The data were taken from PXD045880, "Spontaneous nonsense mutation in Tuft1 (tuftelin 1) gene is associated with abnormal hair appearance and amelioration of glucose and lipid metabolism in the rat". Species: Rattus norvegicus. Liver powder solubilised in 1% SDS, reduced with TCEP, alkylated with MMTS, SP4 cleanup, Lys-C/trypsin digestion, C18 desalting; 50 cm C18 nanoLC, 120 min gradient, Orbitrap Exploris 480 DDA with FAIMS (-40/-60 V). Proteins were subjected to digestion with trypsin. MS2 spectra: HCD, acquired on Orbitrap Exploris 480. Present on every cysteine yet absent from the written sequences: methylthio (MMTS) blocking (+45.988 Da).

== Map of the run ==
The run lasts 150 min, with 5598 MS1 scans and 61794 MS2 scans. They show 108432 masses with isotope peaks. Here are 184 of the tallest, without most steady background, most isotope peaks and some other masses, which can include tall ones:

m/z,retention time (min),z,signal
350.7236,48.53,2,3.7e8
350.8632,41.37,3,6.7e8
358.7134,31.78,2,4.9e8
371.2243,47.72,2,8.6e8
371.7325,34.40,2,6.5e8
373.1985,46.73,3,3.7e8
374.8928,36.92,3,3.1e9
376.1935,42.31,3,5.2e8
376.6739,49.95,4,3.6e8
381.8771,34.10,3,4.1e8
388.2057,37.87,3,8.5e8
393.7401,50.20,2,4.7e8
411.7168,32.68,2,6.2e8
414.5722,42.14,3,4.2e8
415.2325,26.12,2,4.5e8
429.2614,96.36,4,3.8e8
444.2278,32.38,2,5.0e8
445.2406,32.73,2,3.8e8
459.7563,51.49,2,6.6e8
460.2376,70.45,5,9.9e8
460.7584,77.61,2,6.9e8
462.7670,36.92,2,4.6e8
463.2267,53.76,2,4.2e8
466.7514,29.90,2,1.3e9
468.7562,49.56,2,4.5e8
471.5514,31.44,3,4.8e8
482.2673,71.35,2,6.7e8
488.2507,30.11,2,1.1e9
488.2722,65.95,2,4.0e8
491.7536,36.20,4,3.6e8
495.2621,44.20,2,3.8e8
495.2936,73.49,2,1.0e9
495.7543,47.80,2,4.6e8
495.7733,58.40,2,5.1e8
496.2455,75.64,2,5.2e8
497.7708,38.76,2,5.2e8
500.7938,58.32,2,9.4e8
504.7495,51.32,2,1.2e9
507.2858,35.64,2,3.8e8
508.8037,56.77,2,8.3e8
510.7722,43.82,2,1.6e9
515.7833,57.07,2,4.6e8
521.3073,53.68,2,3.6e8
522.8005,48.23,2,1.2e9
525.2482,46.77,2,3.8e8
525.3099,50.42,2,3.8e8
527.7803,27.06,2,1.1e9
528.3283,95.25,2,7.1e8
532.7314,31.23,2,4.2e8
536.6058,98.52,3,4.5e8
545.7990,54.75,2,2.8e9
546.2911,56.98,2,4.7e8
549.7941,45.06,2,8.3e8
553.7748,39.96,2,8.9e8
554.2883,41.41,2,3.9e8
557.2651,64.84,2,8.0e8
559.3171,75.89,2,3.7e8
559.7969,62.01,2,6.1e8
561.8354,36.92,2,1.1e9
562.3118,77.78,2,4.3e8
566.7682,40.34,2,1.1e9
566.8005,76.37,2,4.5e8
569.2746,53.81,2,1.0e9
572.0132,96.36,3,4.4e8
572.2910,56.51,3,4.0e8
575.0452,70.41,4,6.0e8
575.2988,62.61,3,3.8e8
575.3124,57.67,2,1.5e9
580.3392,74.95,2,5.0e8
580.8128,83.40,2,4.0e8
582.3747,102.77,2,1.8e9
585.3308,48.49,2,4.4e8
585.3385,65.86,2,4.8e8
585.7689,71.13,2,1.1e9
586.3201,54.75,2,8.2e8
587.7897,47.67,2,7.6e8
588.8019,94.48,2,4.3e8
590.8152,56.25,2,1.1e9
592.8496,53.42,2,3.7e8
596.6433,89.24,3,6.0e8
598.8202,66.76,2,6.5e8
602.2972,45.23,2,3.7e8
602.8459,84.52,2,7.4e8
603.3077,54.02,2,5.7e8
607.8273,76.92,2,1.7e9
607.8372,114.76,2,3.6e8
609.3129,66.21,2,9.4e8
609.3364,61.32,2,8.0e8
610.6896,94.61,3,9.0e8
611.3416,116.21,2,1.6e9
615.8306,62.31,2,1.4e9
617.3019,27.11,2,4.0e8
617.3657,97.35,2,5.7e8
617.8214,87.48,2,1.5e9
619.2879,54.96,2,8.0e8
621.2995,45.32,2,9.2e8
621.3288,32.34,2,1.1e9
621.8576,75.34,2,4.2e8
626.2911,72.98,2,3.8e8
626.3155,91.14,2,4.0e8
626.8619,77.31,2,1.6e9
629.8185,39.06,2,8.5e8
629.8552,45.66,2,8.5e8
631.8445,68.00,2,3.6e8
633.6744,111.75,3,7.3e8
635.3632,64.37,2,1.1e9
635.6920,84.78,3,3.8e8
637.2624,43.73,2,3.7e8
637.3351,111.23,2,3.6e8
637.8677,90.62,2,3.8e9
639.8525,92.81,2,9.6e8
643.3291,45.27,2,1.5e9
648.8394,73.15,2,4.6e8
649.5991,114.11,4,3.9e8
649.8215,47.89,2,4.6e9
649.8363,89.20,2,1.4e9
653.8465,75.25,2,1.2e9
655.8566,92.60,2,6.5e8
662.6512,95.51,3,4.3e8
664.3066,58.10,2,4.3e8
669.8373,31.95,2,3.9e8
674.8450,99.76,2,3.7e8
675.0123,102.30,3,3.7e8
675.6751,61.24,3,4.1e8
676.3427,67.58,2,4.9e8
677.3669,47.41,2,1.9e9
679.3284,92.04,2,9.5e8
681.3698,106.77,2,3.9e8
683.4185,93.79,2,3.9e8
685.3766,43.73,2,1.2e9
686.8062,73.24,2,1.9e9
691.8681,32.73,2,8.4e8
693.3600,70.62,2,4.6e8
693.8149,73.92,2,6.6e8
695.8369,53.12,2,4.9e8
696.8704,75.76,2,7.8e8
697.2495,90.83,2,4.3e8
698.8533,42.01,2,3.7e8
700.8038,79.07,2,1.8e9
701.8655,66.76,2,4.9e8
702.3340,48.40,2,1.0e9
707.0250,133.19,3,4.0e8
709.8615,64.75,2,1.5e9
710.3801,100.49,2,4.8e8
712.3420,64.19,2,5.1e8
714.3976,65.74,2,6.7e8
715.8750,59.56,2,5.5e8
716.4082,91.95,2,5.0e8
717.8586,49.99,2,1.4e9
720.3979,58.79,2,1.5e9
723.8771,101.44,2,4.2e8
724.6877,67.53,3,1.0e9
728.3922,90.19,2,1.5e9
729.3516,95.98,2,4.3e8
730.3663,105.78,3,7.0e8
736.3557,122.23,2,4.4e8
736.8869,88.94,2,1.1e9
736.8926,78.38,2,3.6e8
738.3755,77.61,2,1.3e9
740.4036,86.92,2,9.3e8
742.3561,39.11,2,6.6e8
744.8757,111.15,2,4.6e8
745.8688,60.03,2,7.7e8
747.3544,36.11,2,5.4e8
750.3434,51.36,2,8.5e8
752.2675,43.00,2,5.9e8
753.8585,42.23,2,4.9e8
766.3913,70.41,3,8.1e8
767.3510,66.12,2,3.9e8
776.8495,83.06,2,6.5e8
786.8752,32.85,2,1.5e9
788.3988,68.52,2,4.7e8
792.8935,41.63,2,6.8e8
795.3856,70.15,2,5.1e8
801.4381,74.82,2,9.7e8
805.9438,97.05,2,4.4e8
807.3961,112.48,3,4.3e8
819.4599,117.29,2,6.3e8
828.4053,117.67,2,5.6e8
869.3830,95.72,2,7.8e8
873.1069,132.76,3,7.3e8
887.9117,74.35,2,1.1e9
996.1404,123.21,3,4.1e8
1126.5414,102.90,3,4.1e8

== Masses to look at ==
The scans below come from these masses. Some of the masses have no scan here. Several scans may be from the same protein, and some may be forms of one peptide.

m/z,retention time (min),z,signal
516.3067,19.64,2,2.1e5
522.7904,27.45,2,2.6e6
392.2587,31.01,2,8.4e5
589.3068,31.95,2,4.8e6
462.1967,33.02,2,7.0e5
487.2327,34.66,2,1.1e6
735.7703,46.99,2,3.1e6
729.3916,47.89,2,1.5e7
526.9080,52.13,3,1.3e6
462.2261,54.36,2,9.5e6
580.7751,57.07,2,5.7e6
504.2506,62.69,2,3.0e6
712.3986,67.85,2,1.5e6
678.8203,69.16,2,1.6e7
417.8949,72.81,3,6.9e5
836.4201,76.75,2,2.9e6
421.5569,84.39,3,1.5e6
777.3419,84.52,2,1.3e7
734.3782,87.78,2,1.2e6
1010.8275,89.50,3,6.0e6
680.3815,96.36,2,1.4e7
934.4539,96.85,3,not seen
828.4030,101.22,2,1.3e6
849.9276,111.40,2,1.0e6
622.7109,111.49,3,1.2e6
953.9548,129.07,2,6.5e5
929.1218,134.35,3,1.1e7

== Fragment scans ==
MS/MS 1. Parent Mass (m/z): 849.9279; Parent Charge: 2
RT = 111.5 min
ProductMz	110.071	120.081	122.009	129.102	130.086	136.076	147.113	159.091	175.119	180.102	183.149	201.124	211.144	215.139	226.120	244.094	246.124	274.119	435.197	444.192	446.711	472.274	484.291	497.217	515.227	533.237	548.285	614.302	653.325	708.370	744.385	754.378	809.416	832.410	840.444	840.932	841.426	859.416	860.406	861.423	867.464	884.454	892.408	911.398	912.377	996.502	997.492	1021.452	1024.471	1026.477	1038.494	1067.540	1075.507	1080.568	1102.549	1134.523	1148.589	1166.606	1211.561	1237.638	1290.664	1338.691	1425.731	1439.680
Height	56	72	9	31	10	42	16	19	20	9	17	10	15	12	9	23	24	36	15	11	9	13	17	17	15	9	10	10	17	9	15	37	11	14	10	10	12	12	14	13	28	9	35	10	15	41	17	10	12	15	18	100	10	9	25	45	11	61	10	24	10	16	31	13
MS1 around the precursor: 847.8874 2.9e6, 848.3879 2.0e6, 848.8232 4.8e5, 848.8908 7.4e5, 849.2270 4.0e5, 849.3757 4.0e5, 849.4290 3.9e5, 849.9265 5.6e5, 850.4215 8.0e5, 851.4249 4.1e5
Ranking:
  SWSTAVAEITSDYLR (secure)
Peak identities: 136.076 = imm. Y, 159.091 = imm. W, 175.119 = y1, 215.139 = internal-IT, 246.124 = a2, 274.119 = b2, 444.192 = b4-H2O, 515.227 = b5-H2O, 533.237 = b5, 548.285 = y4-H2O, 614.302 = b6-H2O, 653.325 = y5, 754.378 = y6, 867.464 = y7, 996.502 = y8, 1067.540 = y9, 1148.589 = y10-H2O, 1166.606 = y10, 1237.638 = y11, 1338.691 = y12, 1425.731 = y13

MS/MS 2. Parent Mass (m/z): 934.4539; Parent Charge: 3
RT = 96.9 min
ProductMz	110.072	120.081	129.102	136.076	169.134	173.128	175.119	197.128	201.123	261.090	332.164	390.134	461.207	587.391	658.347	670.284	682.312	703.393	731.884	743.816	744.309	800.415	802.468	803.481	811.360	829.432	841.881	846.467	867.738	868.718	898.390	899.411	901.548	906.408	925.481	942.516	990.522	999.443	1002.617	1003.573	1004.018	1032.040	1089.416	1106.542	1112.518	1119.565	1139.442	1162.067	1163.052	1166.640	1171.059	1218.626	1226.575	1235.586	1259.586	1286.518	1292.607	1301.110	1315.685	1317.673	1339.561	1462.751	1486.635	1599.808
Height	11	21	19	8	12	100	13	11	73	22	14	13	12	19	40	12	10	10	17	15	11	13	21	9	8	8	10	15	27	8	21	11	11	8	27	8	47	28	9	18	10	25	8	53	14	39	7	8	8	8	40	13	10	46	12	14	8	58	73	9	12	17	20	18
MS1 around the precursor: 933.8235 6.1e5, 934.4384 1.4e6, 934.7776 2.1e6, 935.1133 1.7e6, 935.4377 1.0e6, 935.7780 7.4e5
Ranking:
  SIMEECGGVHIHFPVEGSGSDTVVIR (probable)
Peak identities: 110.072 = imm. H, 120.081 = imm. F, 169.134 = internal-PV-CO, 173.128 = a2, 175.119 = y1, 197.128 = internal-PV, 201.123 = b2, 261.090 = internal-ME, 332.164 = b3, 390.134 = internal-MEE, 461.207 = b4, 587.391 = y5, 658.347 = y13++, 670.284 = b12++, 731.884 = y14++, 743.816 = b13++, 800.415 = y15++, 829.432 = y8-NH3, 841.881 = b15++, 846.467 = y8, 867.738 = y24+++, 906.408 = b16++, 925.481 = y17++, 990.522 = y10, 1032.040 = y20++, 1089.416 = b10, 1106.542 = y21++, 1119.565 = y11, 1162.067 = y22-H2O++, 1171.059 = y22++, 1218.626 = y12, 1226.575 = y23-H2O++, 1235.586 = y23++, 1301.110 = y24++, 1315.685 = y13, 1339.561 = b12, 1462.751 = y14, 1486.635 = b13, 1599.808 = y15

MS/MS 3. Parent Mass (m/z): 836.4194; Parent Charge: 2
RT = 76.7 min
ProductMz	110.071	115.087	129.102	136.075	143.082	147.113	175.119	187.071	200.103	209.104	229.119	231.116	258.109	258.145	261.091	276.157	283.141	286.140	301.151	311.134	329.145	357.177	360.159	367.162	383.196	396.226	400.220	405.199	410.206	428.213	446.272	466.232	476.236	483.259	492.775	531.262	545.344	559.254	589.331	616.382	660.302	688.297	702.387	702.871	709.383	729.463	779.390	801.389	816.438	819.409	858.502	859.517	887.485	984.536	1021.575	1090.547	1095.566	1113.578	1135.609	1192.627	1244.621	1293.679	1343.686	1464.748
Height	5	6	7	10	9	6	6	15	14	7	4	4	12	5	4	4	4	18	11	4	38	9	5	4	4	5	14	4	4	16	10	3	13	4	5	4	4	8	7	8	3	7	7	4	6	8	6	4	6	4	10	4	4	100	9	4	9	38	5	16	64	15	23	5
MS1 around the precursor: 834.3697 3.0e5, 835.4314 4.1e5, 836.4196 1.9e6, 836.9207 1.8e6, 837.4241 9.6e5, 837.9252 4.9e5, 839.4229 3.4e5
Ranking:
  AAGEVMEPANLLAEEK (secure)
Peak identities: 115.087 = a2, 129.102 = y1-H2O, 143.082 = b2, 147.113 = y1, 187.071 = internal-GE, 200.103 = b3, 229.119 = internal-EV, 231.116 = internal-VM, 258.109 = internal-AGE, 258.145 = y2-H2O, 261.091 = internal-ME, 276.157 = y2, 283.141 = internal-PAN, 286.140 = internal-GEV, 301.151 = a4, 311.134 = b4-H2O, 329.145 = b4, 357.177 = internal-AGEV, 360.159 = internal-EVM, 396.226 = internal-PANL, 400.220 = a5, 405.199 = y3, 410.206 = b5-H2O, 428.213 = b5, 476.236 = y4, 492.775 = y9++, 531.262 = a6, 559.254 = b6, 660.302 = a7, 688.297 = b7, 816.438 = y7, 887.485 = y8, 984.536 = y9, 1095.566 = y10-H2O, 1113.578 = y10, 1244.621 = y11, 1343.686 = y12

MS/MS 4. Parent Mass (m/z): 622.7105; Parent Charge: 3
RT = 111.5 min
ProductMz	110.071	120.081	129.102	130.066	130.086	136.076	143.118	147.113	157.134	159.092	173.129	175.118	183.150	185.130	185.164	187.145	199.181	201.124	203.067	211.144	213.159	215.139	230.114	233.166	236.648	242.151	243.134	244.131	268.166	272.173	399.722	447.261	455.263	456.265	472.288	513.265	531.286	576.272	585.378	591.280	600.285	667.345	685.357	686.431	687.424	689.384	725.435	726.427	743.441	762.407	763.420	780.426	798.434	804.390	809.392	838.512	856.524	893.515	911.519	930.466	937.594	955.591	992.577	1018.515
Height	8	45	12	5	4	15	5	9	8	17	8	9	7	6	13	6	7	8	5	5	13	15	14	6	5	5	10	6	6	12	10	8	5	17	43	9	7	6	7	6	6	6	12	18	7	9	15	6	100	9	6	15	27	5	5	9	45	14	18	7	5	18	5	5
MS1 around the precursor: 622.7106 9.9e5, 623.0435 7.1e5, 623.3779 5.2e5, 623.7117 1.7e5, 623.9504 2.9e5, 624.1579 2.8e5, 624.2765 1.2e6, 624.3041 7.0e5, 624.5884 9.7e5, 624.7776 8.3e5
Ranking:
  QTLSTPGIIVLGTIPISR (secure)
Peak identities: 173.129 = internal-LS-CO, 175.118 = y1, 183.150 = internal-IP-CO, 185.164 = internal-IV-CO, 187.145 = internal-TL-CO, 201.124 = internal-LS, 211.144 = internal-IP, 213.159 = internal-IV, 215.139 = internal-TL, 230.114 = b2, 236.648 = y4++, 268.166 = internal-PGI, 455.263 = y4-NH3, 472.288 = y4, 513.265 = b5-H2O, 531.286 = b5, 585.378 = y5, 667.345 = b7-H2O, 685.357 = b7, 686.431 = y6, 725.435 = y7-H2O, 743.441 = y7, 780.426 = b8-H2O, 798.434 = b8, 838.512 = y8-H2O, 856.524 = y8, 893.515 = b9-H2O, 911.519 = b9, 937.594 = y9-H2O, 955.591 = y9, 992.577 = b10-H2O

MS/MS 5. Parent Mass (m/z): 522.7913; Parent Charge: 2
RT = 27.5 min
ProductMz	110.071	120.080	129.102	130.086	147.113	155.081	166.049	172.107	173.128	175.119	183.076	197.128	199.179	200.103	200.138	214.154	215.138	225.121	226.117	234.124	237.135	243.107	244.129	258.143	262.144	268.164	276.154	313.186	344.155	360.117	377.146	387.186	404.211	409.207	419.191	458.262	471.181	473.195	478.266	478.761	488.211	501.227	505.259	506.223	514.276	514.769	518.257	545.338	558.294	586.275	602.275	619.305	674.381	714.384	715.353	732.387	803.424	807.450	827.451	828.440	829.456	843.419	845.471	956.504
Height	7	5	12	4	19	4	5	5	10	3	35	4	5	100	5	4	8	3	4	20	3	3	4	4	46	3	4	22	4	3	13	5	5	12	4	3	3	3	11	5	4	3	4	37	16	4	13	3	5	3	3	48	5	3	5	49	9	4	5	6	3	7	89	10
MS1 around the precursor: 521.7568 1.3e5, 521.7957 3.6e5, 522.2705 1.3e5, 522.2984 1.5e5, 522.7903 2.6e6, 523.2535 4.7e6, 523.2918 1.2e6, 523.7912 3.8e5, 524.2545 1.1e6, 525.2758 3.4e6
Ranking:
  AQLLTNQEK (secure)
Peak identities: 129.102 = y1-H2O, 130.086 = y1-NH3, 147.113 = y1, 172.107 = a2, 183.076 = b2-NH3, 197.128 = internal-LT-H2O, 200.103 = b2, 215.138 = internal-LT, 243.107 = internal-NQ, 258.143 = y2-H2O, 276.154 = y2, 313.186 = b3, 344.155 = internal-TNQ, 387.186 = y3-NH3, 404.211 = y3, 473.195 = internal-TNQE, 478.266 = y8-H2O++, 501.227 = y4-NH3, 514.276 = precursor-NH3++, 518.257 = y4, 602.275 = y5-NH3, 619.305 = y5, 732.387 = y6, 828.440 = y7-NH3, 845.471 = y7, 956.504 = y8-NH3

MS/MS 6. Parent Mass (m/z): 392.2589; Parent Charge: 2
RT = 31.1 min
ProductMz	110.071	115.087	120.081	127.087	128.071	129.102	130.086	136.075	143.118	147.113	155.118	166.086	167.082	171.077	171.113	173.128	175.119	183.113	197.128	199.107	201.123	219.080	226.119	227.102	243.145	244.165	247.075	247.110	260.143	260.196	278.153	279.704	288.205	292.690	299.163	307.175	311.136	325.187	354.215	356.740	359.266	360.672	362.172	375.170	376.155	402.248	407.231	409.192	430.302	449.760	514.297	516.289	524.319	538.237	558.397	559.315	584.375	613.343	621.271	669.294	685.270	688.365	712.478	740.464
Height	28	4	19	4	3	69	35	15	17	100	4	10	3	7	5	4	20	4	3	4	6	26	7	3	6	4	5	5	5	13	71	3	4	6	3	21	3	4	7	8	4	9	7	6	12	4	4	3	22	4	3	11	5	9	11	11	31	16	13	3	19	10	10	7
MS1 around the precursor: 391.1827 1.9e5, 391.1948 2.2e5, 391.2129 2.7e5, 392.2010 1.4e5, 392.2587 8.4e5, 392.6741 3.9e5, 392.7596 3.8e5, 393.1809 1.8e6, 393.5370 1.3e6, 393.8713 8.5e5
Ranking:
  KQPAVLK (uncertain)
Peak identities: 129.102 = y1-H2O, 130.086 = y1-NH3, 147.113 = y1, 260.196 = y2, 354.215 = b3, 359.266 = y3, 430.302 = y4, 524.319 = b5

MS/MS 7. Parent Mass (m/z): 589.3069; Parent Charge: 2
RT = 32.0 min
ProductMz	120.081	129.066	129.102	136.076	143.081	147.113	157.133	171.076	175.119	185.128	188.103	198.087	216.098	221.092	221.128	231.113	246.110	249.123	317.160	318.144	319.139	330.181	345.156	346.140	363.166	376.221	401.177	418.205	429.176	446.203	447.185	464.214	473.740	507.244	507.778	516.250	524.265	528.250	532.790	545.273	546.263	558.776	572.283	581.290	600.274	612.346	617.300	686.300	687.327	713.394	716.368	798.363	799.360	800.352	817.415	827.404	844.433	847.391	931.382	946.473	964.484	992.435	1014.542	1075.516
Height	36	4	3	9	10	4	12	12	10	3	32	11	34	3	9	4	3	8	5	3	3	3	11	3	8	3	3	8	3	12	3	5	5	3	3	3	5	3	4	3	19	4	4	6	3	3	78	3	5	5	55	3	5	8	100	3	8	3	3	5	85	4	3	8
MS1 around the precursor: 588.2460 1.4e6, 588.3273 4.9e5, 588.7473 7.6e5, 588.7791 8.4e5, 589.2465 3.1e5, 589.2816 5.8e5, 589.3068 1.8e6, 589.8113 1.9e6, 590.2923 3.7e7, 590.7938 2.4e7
Ranking:
  YGIMTHVTQK (probable)
Peak identities: 129.102 = y1-H2O, 136.076 = imm. Y, 147.113 = y1, 221.092 = b2, 376.221 = y3, 507.244 = b9-H2O++, 507.778 = y9++, 516.250 = b9++, 612.346 = y5, 713.394 = y6, 827.404 = y7-NH3, 844.433 = y7, 1014.542 = y9
Probable co-eluting peptide: NTFTVAQNER (2+, m/z 590.29): 175.119 = y1, 216.098 = b2, 363.166 = b3, 418.205 = y3, 464.214 = b4, 546.263 = y4, 617.300 = y5, 716.368 = y6, 817.415 = y7, 964.484 = y8

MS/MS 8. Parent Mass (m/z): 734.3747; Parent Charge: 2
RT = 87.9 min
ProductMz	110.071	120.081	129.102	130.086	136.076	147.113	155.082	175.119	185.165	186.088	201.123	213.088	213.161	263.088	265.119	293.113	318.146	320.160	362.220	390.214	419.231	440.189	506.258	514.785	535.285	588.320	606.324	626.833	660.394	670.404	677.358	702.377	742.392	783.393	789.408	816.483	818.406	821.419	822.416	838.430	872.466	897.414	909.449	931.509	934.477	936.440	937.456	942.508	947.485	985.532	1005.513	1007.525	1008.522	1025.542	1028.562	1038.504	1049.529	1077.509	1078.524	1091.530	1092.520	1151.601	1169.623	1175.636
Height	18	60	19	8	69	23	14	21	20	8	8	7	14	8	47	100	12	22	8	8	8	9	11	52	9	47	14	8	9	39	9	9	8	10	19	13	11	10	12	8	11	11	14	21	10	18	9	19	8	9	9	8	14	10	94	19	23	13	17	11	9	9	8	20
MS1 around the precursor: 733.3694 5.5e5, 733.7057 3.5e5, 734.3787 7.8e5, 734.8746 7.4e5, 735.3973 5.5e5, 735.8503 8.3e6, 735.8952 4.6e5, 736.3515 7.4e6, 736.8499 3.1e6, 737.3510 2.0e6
Ranking:
  YEFPDGVDSVIVK (secure)
Peak identities: 120.081 = imm. F, 129.102 = y1-H2O, 130.086 = y1-NH3, 136.076 = imm. Y, 147.113 = y1, 185.165 = internal-VI-CO, 213.088 = internal-PD, 213.161 = internal-VI, 265.119 = a2, 293.113 = b2, 514.785 = y10++, 588.320 = y11++, 660.394 = y6, 816.483 = y8, 931.509 = y9, 1028.562 = y10, 1175.636 = y11

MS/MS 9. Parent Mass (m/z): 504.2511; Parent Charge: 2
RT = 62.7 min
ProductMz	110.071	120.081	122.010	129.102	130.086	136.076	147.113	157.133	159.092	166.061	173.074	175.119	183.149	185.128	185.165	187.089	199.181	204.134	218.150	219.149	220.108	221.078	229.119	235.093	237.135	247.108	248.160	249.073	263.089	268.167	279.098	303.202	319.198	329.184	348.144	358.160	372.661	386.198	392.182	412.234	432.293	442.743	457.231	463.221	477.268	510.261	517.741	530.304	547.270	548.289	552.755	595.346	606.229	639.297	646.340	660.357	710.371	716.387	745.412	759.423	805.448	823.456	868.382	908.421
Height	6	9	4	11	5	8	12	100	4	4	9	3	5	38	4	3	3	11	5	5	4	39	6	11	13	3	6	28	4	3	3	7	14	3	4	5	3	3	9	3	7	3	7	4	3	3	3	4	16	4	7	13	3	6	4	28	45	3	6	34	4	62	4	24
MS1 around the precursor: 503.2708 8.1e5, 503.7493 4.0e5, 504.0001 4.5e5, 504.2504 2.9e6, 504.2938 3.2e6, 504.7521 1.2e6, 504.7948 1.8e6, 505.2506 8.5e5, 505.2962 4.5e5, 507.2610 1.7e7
Ranking:
  VCVIDEVGK (secure)
Peak identities: 129.102 = y1-H2O, 130.086 = y1-NH3, 147.113 = y1, 204.134 = y2, 221.078 = a2, 249.073 = b2, 303.202 = y3, 348.144 = b3, 358.160 = internal-IDE, 457.231 = internal-VIDE, 547.270 = y5, 660.357 = y6, 759.423 = y7, 908.421 = y8

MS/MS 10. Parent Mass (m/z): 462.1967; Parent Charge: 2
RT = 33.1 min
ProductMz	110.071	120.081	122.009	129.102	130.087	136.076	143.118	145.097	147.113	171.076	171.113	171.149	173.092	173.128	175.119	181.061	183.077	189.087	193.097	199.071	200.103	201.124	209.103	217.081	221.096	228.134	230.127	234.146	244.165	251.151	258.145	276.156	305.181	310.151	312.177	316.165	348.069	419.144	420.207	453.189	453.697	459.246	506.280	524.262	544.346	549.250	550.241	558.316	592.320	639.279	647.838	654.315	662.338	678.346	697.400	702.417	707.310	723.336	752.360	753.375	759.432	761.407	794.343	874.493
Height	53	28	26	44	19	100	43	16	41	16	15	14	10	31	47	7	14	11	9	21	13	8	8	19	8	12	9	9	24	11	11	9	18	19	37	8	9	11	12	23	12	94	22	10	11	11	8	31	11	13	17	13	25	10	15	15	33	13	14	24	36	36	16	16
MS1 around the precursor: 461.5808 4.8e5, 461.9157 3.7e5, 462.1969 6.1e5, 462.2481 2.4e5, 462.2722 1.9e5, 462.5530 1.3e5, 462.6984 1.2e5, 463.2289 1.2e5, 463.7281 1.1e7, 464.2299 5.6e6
Ranking:
  ESCVFHR (secure)
Peak identities: 110.071 = imm. H, 120.081 = imm. F, 175.119 = y1, 189.087 = a2, 199.071 = b2-H2O, 217.081 = b2, 312.177 = y2, 348.069 = b3-H2O, 453.189 = precursor-H2O++, 459.246 = y3, 558.316 = y4, 707.310 = y5, 794.343 = y6

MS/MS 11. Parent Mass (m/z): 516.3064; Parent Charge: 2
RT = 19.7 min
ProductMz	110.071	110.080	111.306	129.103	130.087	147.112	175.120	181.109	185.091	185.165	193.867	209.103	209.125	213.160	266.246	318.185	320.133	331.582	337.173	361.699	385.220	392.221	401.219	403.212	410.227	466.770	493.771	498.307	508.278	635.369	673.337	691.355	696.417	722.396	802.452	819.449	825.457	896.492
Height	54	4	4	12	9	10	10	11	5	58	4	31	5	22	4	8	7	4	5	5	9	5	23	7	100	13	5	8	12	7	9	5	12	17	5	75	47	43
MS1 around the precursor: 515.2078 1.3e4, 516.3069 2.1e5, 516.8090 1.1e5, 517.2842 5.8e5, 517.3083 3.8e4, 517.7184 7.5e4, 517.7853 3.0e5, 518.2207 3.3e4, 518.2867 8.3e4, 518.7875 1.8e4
Ranking:
  VLPSHITHK (secure)
Peak identities: 110.071 = imm. H, 129.103 = y1-H2O, 130.087 = y1-NH3, 147.112 = y1, 185.091 = internal-PS, 185.165 = a2, 213.160 = b2, 318.185 = y5++, 361.699 = y6++, 385.220 = y3, 401.219 = y7-H2O++, 410.227 = y7++, 466.770 = y8++, 498.307 = y4, 635.369 = y5, 722.396 = y6, 819.449 = y7

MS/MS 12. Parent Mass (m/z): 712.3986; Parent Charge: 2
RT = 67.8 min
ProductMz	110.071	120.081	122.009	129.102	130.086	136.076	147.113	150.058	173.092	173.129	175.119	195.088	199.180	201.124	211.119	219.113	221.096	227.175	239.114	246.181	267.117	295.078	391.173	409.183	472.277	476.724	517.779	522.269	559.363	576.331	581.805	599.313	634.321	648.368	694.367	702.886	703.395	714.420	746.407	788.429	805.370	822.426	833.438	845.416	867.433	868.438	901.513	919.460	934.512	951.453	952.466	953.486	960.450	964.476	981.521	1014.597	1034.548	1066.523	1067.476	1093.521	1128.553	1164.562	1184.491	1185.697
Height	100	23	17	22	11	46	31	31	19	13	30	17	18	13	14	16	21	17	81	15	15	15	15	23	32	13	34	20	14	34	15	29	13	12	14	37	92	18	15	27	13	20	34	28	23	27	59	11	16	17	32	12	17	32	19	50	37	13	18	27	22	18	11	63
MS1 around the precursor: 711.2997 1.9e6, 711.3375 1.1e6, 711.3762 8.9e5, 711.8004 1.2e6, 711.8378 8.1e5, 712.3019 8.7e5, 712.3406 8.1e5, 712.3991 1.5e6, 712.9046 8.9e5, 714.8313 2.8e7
Ranking:
  HTPVQYLLPEVK (favoured)
  EAAHLLNDALSIR with an M+1 precursor (outside chance)
Another sequence also explains some of the peaks.
Peak identities (first sequence): 110.071 = imm. H, 129.102 = y1-H2O, 130.086 = y1-NH3, 136.076 = imm. Y, 147.113 = y1, 211.119 = a2, 239.114 = b2, 246.181 = y2, 472.277 = y4, 703.395 = precursor-H2O++, 714.420 = internal-PVQYLL, 934.512 = b8-H2O, 1185.697 = y10

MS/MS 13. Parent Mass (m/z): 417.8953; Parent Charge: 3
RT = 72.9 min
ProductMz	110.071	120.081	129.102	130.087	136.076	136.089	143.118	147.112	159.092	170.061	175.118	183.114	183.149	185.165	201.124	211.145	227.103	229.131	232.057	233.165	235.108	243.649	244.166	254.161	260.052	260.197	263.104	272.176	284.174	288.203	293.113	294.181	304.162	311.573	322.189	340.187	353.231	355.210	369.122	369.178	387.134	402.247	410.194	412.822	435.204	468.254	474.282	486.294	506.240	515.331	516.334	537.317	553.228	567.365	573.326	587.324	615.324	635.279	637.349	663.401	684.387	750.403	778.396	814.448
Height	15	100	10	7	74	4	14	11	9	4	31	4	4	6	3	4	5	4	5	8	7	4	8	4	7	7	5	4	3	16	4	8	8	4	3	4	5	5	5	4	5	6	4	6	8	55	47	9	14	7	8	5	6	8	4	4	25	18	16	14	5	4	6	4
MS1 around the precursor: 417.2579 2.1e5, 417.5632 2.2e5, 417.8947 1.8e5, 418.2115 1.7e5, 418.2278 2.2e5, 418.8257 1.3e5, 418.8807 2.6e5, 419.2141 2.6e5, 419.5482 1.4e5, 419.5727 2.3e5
Ranking:
  RPVDFYWLR (secure)
Peak identities: 120.081 = imm. F, 136.076 = imm. Y, 159.092 = imm. W, 175.118 = y1, 229.131 = y3-NH3++, 235.108 = internal-DF-CO, 254.161 = b2, 263.104 = internal-DF, 288.203 = y2, 353.231 = b3, 468.254 = b4, 474.282 = y3, 615.324 = b5, 637.349 = y4, 778.396 = b6

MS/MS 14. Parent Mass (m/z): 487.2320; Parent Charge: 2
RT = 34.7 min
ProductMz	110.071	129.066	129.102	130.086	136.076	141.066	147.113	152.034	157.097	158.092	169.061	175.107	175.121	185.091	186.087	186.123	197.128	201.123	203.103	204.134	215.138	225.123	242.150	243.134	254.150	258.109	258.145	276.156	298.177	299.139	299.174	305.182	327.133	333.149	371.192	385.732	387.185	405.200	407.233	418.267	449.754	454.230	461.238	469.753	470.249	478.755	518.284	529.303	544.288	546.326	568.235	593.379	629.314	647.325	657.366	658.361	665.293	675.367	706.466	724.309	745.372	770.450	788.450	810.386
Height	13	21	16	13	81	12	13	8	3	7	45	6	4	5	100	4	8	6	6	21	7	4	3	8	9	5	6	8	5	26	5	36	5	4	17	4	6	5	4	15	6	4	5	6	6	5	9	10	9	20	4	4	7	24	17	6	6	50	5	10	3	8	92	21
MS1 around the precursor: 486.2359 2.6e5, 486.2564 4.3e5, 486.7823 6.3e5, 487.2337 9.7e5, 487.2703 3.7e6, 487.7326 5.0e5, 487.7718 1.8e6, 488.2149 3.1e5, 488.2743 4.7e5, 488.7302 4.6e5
Ranking:
  YYEIEEK (secure)
Peak identities: 129.102 = y1-H2O, 130.086 = y1-NH3, 136.076 = imm. Y, 147.113 = y1, 258.145 = y2-H2O, 276.156 = y2, 299.139 = a2, 327.133 = b2, 387.185 = y3-H2O, 405.200 = y3, 518.284 = y4, 629.314 = y5-H2O, 647.325 = y5, 810.386 = y6

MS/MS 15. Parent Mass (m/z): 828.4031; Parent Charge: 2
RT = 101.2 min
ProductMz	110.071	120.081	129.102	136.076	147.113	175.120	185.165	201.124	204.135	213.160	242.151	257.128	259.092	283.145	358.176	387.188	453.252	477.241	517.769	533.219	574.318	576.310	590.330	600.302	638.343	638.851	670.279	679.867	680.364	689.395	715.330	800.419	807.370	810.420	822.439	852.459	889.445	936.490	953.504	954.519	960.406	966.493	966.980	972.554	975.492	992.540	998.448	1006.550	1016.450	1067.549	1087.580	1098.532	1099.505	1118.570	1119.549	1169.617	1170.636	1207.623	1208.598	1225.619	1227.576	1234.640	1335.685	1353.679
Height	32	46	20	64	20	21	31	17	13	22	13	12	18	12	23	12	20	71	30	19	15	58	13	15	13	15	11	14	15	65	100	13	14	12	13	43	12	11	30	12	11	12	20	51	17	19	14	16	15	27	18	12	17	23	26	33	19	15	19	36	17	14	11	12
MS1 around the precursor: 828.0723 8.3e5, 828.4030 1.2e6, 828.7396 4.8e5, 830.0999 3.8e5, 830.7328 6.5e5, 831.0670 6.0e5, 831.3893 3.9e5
Ranking:
  EEYFDPSVVGWTVK (secure)
Peak identities: 120.081 = imm. F, 129.102 = y1-H2O, 136.076 = imm. Y, 147.113 = y1, 259.092 = b2, 590.330 = y5, 689.395 = y6, 972.554 = y9, 1087.580 = y10, 1234.640 = y11

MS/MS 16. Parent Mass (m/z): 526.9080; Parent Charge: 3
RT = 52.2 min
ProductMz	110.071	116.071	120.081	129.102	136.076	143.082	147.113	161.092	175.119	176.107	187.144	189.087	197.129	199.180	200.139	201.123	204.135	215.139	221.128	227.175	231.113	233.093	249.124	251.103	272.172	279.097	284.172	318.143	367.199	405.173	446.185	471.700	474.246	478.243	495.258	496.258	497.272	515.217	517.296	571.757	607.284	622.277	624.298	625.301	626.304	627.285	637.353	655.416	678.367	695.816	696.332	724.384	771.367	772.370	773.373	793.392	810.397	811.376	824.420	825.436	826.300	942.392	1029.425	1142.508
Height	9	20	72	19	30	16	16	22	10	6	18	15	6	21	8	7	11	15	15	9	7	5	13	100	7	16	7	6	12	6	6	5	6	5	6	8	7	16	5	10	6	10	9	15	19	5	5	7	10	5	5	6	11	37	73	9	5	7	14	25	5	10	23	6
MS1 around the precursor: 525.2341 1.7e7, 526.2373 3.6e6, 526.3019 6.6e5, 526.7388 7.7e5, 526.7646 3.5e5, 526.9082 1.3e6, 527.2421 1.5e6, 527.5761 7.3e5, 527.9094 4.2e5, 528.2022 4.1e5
Ranking:
  STFTLSCDGSLHHK (secure)
Peak identities: 110.071 = imm. H, 120.081 = imm. F, 129.102 = y1-H2O, 147.113 = y1, 161.092 = a2, 189.087 = b2, 284.172 = y2, 318.143 = b3-H2O, 471.700 = y8++, 515.217 = y9++, 571.757 = y10++, 622.277 = y11++, 678.367 = y6, 695.816 = y12++, 793.392 = y7, 942.392 = y8, 1029.425 = y9, 1142.508 = y10

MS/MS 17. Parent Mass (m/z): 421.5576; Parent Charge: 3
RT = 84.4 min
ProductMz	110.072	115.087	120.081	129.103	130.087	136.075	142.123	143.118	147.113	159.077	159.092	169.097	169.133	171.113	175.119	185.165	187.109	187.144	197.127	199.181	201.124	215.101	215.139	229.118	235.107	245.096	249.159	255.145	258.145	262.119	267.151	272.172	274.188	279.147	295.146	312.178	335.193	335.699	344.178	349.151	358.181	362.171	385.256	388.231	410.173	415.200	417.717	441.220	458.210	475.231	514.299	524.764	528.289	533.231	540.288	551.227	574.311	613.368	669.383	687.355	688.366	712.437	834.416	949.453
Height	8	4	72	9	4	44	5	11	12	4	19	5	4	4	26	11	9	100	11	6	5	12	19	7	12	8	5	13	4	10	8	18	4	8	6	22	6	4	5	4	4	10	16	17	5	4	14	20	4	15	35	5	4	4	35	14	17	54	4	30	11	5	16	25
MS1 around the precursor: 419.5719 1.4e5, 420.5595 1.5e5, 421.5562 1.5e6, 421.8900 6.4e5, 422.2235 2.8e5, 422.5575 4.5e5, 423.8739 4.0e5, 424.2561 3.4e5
Ranking:
  TLVDFFVEHR (secure)
Peak identities: 110.072 = imm. H, 120.081 = imm. F, 175.119 = y1, 187.109 = internal-VD-CO, 187.144 = a2, 197.127 = b2-H2O, 201.124 = internal-VE-CO, 215.101 = internal-VD, 215.139 = b2, 229.118 = internal-VE, 267.151 = internal-FF-CO, 295.146 = internal-FF, 312.178 = y2, 344.178 = y5++, 362.171 = internal-VDF, 410.173 = internal-DFF, 417.717 = y6++, 441.220 = y3, 475.231 = y7++, 524.764 = y8++, 540.288 = y4, 687.355 = y5, 949.453 = y7

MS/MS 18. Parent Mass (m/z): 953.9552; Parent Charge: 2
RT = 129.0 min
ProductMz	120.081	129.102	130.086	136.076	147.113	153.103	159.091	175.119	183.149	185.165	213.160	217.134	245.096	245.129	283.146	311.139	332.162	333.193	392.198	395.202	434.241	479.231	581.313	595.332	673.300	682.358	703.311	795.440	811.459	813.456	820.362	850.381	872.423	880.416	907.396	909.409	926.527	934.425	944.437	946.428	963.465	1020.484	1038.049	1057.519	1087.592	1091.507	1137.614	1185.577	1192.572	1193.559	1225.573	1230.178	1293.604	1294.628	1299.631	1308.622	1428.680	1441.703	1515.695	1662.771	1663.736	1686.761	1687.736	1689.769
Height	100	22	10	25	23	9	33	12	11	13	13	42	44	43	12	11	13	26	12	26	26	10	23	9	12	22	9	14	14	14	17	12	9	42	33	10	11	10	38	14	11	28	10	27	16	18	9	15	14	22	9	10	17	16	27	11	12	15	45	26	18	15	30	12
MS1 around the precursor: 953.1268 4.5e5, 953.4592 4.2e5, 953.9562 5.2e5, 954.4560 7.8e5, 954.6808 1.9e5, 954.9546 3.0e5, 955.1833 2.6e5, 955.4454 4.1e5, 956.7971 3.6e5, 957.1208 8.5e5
Ranking:
  FPFSENQICLTFTWK (secure)
Peak identities: 120.081 = imm. F, 129.102 = y1-H2O, 130.086 = y1-NH3, 147.113 = y1, 159.091 = imm. W, 217.134 = a2, 245.129 = b2, 332.162 = internal-PFS, 333.193 = y2, 392.198 = b3, 434.241 = y3, 479.231 = b4, 581.313 = y4, 682.358 = y5, 703.311 = internal-PFSENQ, 795.440 = y6, 850.381 = b7, 880.416 = y14++, 944.437 = y7, 946.428 = b8-NH3, 963.465 = b8, 1057.519 = y8, 1185.577 = y9, 1299.631 = y10, 1428.680 = y11, 1515.695 = y12, 1662.771 = y13

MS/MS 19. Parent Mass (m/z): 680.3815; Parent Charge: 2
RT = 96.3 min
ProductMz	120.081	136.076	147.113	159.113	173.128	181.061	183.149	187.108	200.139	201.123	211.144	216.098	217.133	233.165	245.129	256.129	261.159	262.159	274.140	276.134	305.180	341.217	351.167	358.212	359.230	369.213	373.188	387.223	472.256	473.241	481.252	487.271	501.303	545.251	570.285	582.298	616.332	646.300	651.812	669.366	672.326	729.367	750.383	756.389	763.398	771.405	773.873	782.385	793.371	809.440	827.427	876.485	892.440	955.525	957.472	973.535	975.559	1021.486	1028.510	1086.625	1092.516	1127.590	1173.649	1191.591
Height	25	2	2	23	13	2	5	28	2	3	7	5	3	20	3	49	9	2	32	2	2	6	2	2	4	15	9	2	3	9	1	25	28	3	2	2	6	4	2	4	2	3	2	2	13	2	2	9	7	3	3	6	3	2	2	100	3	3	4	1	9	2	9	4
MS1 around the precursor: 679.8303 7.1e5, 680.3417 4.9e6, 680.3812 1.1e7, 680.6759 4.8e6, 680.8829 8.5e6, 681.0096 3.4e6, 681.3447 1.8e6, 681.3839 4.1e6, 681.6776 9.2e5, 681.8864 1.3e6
Ranking:
  SVSIPLFDPVSAK (secure)
Peak identities: 120.081 = imm. F, 147.113 = y1, 159.113 = a2, 183.149 = internal-IP-CO, 187.108 = b2, 200.139 = y2-H2O, 201.123 = y2-NH3, 211.144 = internal-IP, 256.129 = b3-H2O, 274.140 = b3, 305.180 = y3, 358.212 = internal-PLF, 359.230 = a4, 369.213 = b4-H2O, 387.223 = b4, 473.241 = internal-PLFD, 487.271 = y9++, 501.303 = y5, 616.332 = y6, 763.398 = y7, 876.485 = y8, 955.525 = y9-H2O, 973.535 = y9, 1086.625 = y10, 1173.649 = y11
Probable co-eluting peptide: FLSQPFQVAEVFTGHM[Oxidation]GK (3+, m/z 680.34): 261.159 = b2, 351.167 = y3, 545.251 = y5, 646.300 = y6, 793.371 = y7, 892.440 = y8, 1092.516 = y10, 1191.591 = y11

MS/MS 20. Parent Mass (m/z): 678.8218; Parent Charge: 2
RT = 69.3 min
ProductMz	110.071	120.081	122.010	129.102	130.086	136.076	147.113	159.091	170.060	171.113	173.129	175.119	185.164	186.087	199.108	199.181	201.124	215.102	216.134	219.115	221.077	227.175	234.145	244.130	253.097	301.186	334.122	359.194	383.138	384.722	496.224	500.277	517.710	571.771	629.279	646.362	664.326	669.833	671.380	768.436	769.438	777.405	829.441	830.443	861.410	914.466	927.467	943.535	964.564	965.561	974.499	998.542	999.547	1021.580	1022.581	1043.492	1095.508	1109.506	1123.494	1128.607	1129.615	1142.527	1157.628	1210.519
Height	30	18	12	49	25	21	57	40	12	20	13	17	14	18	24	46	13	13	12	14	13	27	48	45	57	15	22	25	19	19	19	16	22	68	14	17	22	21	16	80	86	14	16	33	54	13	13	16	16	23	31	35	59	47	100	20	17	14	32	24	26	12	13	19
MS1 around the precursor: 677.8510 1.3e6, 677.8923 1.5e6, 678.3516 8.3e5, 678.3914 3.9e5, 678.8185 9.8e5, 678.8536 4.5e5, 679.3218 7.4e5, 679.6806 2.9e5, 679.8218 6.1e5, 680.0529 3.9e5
Ranking:
  VDVFREDLCSK (secure)
Peak identities: 120.081 = imm. F, 129.102 = y1-H2O, 130.086 = y1-NH3, 147.113 = y1, 215.102 = b2, 216.134 = y2-H2O, 234.145 = y2, 383.138 = y3, 496.224 = y4, 571.771 = y9++, 629.279 = y10++, 861.410 = b7, 974.499 = b8, 1123.494 = b9, 1142.527 = y9, 1210.519 = b10

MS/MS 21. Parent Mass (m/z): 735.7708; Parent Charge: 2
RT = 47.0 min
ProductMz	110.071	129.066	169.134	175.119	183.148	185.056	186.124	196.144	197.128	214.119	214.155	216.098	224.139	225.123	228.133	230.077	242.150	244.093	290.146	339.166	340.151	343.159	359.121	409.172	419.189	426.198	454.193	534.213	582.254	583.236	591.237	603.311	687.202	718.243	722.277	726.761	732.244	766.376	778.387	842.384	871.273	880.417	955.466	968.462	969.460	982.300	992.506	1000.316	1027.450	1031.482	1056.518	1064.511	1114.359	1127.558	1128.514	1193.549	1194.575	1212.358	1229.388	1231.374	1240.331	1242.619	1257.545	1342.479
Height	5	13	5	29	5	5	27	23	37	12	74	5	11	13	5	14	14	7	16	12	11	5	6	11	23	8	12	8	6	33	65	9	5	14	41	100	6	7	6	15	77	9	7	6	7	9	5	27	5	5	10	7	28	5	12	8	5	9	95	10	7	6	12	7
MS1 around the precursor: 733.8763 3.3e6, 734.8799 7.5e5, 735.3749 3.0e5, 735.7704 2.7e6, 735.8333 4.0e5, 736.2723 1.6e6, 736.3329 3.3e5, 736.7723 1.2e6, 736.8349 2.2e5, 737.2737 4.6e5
Ranking:
  QIDNECMGDEDR (secure)
Peak identities: 175.119 = y1, 214.155 = a2, 216.098 = internal-NE-CO, 224.139 = b2-H2O, 225.123 = b2-NH3, 230.077 = internal-DN, 242.150 = b2, 244.093 = internal-NE, 290.146 = y2, 339.166 = b3-H2O, 340.151 = b3-NH3, 343.159 = internal-IDN, 359.121 = internal-DNE, 419.189 = y3, 454.193 = b4-NH3, 534.213 = y4, 582.254 = b5-H2O, 583.236 = b5-NH3, 591.237 = y5, 722.277 = y6, 726.761 = precursor-H2O++, 871.273 = y7, 982.300 = y8-H2O, 1000.316 = y8, 1114.359 = y9, 1212.358 = y10-NH3, 1229.388 = y10, 1342.479 = y11

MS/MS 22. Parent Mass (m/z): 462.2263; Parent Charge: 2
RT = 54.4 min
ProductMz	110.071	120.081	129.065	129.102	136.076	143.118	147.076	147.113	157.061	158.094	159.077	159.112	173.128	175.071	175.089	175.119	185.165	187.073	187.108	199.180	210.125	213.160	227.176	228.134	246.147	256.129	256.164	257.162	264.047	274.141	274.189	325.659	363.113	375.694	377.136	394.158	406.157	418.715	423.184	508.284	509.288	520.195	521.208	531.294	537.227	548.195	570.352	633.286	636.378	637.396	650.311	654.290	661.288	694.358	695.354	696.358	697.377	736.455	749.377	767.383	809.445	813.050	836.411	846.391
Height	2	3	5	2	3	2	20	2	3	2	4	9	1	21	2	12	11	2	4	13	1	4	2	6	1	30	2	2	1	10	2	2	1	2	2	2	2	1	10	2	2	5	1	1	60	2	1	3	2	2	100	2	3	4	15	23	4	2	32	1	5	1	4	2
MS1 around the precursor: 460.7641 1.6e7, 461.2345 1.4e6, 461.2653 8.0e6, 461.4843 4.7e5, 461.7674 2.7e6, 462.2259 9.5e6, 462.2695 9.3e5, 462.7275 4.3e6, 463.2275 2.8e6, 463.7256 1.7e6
Ranking:
  SSVLNCVR (secure)
Peak identities: 147.076 = a2, 157.061 = b2-H2O, 158.094 = y1-NH3, 159.112 = internal-SV-CO, 175.071 = b2, 175.119 = y1, 185.165 = internal-VL-CO, 187.108 = internal-SV, 213.160 = internal-VL, 228.134 = internal-LN, 246.147 = a3, 256.129 = b3-H2O, 257.162 = y2-NH3, 264.047 = internal-NC, 274.141 = b3, 274.189 = y2, 325.659 = y5++, 363.113 = internal-NCV, 406.157 = y3-NH3, 423.184 = y3, 520.195 = y4-NH3, 537.227 = y4, 633.286 = y5-NH3, 650.311 = y5, 749.377 = y6, 836.411 = y7

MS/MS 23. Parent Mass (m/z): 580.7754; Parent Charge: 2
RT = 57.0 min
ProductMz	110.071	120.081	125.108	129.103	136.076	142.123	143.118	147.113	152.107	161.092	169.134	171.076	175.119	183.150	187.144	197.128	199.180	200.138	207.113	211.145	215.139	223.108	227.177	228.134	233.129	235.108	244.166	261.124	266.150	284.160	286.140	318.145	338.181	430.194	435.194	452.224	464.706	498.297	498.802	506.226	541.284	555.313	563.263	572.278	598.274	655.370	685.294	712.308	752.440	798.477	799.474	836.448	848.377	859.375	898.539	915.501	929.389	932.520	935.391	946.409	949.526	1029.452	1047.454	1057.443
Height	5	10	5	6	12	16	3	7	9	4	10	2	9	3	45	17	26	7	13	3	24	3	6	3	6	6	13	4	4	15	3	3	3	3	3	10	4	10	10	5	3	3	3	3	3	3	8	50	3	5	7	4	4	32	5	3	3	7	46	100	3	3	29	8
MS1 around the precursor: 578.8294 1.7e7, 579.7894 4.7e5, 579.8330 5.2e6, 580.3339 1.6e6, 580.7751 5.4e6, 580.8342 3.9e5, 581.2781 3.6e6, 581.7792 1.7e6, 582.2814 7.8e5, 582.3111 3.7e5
Ranking:
  LTSFMENYR (secure)
Peak identities: 120.081 = imm. F, 136.076 = imm. Y, 175.119 = y1, 187.144 = a2, 197.128 = b2-H2O, 207.113 = internal-SF-CO, 215.139 = b2, 235.108 = internal-SF, 284.160 = b3-H2O, 338.181 = y2, 430.194 = y6++, 435.194 = y3-NH3, 452.224 = y3, 464.706 = y7-H2O++, 563.263 = y4-H2O, 712.308 = y5, 859.375 = y6, 929.389 = y7-NH3, 946.409 = y7, 1029.452 = y8-H2O, 1047.454 = y8

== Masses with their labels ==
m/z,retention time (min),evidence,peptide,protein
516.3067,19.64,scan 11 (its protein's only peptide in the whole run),VLPSHITHK,Sowahc (rests on one peptide)
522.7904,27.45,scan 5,AQLLTNQEK,Mrps30
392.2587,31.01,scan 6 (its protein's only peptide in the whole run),KQPAVLK (uncertain),"ATPase inhibitor, mitochondrial (A0A8I5Y0D9), if the peptide is right (rests on one peptide)"
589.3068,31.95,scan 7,YGIMTHVTQK,Apob
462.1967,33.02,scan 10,ESCVFHR,Ctdsp1
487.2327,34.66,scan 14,YYEIEEK,Apob
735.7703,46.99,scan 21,QIDNECMGDEDR,Apob
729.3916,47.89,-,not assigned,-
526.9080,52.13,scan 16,STFTLSCDGSLHHK,Apob
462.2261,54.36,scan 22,SSVLNCVR,Apob
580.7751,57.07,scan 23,LTSFMENYR,Apob
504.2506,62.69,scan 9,VCVIDEVGK,Ntpcr
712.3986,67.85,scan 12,HTPVQYLLPEVK (uncertain),"Ctdsp1, if the peptide is right"
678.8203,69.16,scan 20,VDVFREDLCSK,Psme1
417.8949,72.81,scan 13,RPVDFYWLR,Mrps30
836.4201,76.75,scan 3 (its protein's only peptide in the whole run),AAGEVMEPANLLAEEK,Atp6v1d (rests on one peptide)
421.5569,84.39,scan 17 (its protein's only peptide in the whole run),TLVDFFVEHR,St8sia3 (rests on one peptide)
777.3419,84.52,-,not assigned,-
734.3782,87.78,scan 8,YEFPDGVDSVIVK,Sidt2
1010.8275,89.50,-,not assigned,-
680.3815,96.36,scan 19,SVSIPLFDPVSAK,Apob
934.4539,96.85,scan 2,SIMEECGGVHIHFPVEGSGSDTVVIR,Hdlbp
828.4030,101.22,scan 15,EEYFDPSVVGWTVK,Apob
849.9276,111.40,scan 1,SWSTAVAEITSDYLR,Apob
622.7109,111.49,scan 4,QTLSTPGIIVLGTIPISR,Ntpcr
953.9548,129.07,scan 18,FPFSENQICLTFTWK,Pdcd6ip
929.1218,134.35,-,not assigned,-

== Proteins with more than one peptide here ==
- Scans 1, 7, 14, 15, 16, 19, 21, 22 and 23: 9 peptides of Apolipoprotein B-100 (Apob, Q7TMA5). These scans cover residues 263-272, 461-472, 496-503, 630-642, 1384-1397, 2109-2117, 4294-4314 and 4387-4401 of its 4743 residues.
- Scans 4 and 9: 2 peptides of AAA+ ATPase domain-containing protein (Ntpcr, A6KJ39). These scans cover residues 111-119 and 133-150 of its 192 residues.
- Scans 5 and 13: 2 peptides of Mitochondrial ribosomal protein S30 (Mrps30, A0A8I6AUY4). These scans cover residues 196-204 and 453-461 of its 467 residues.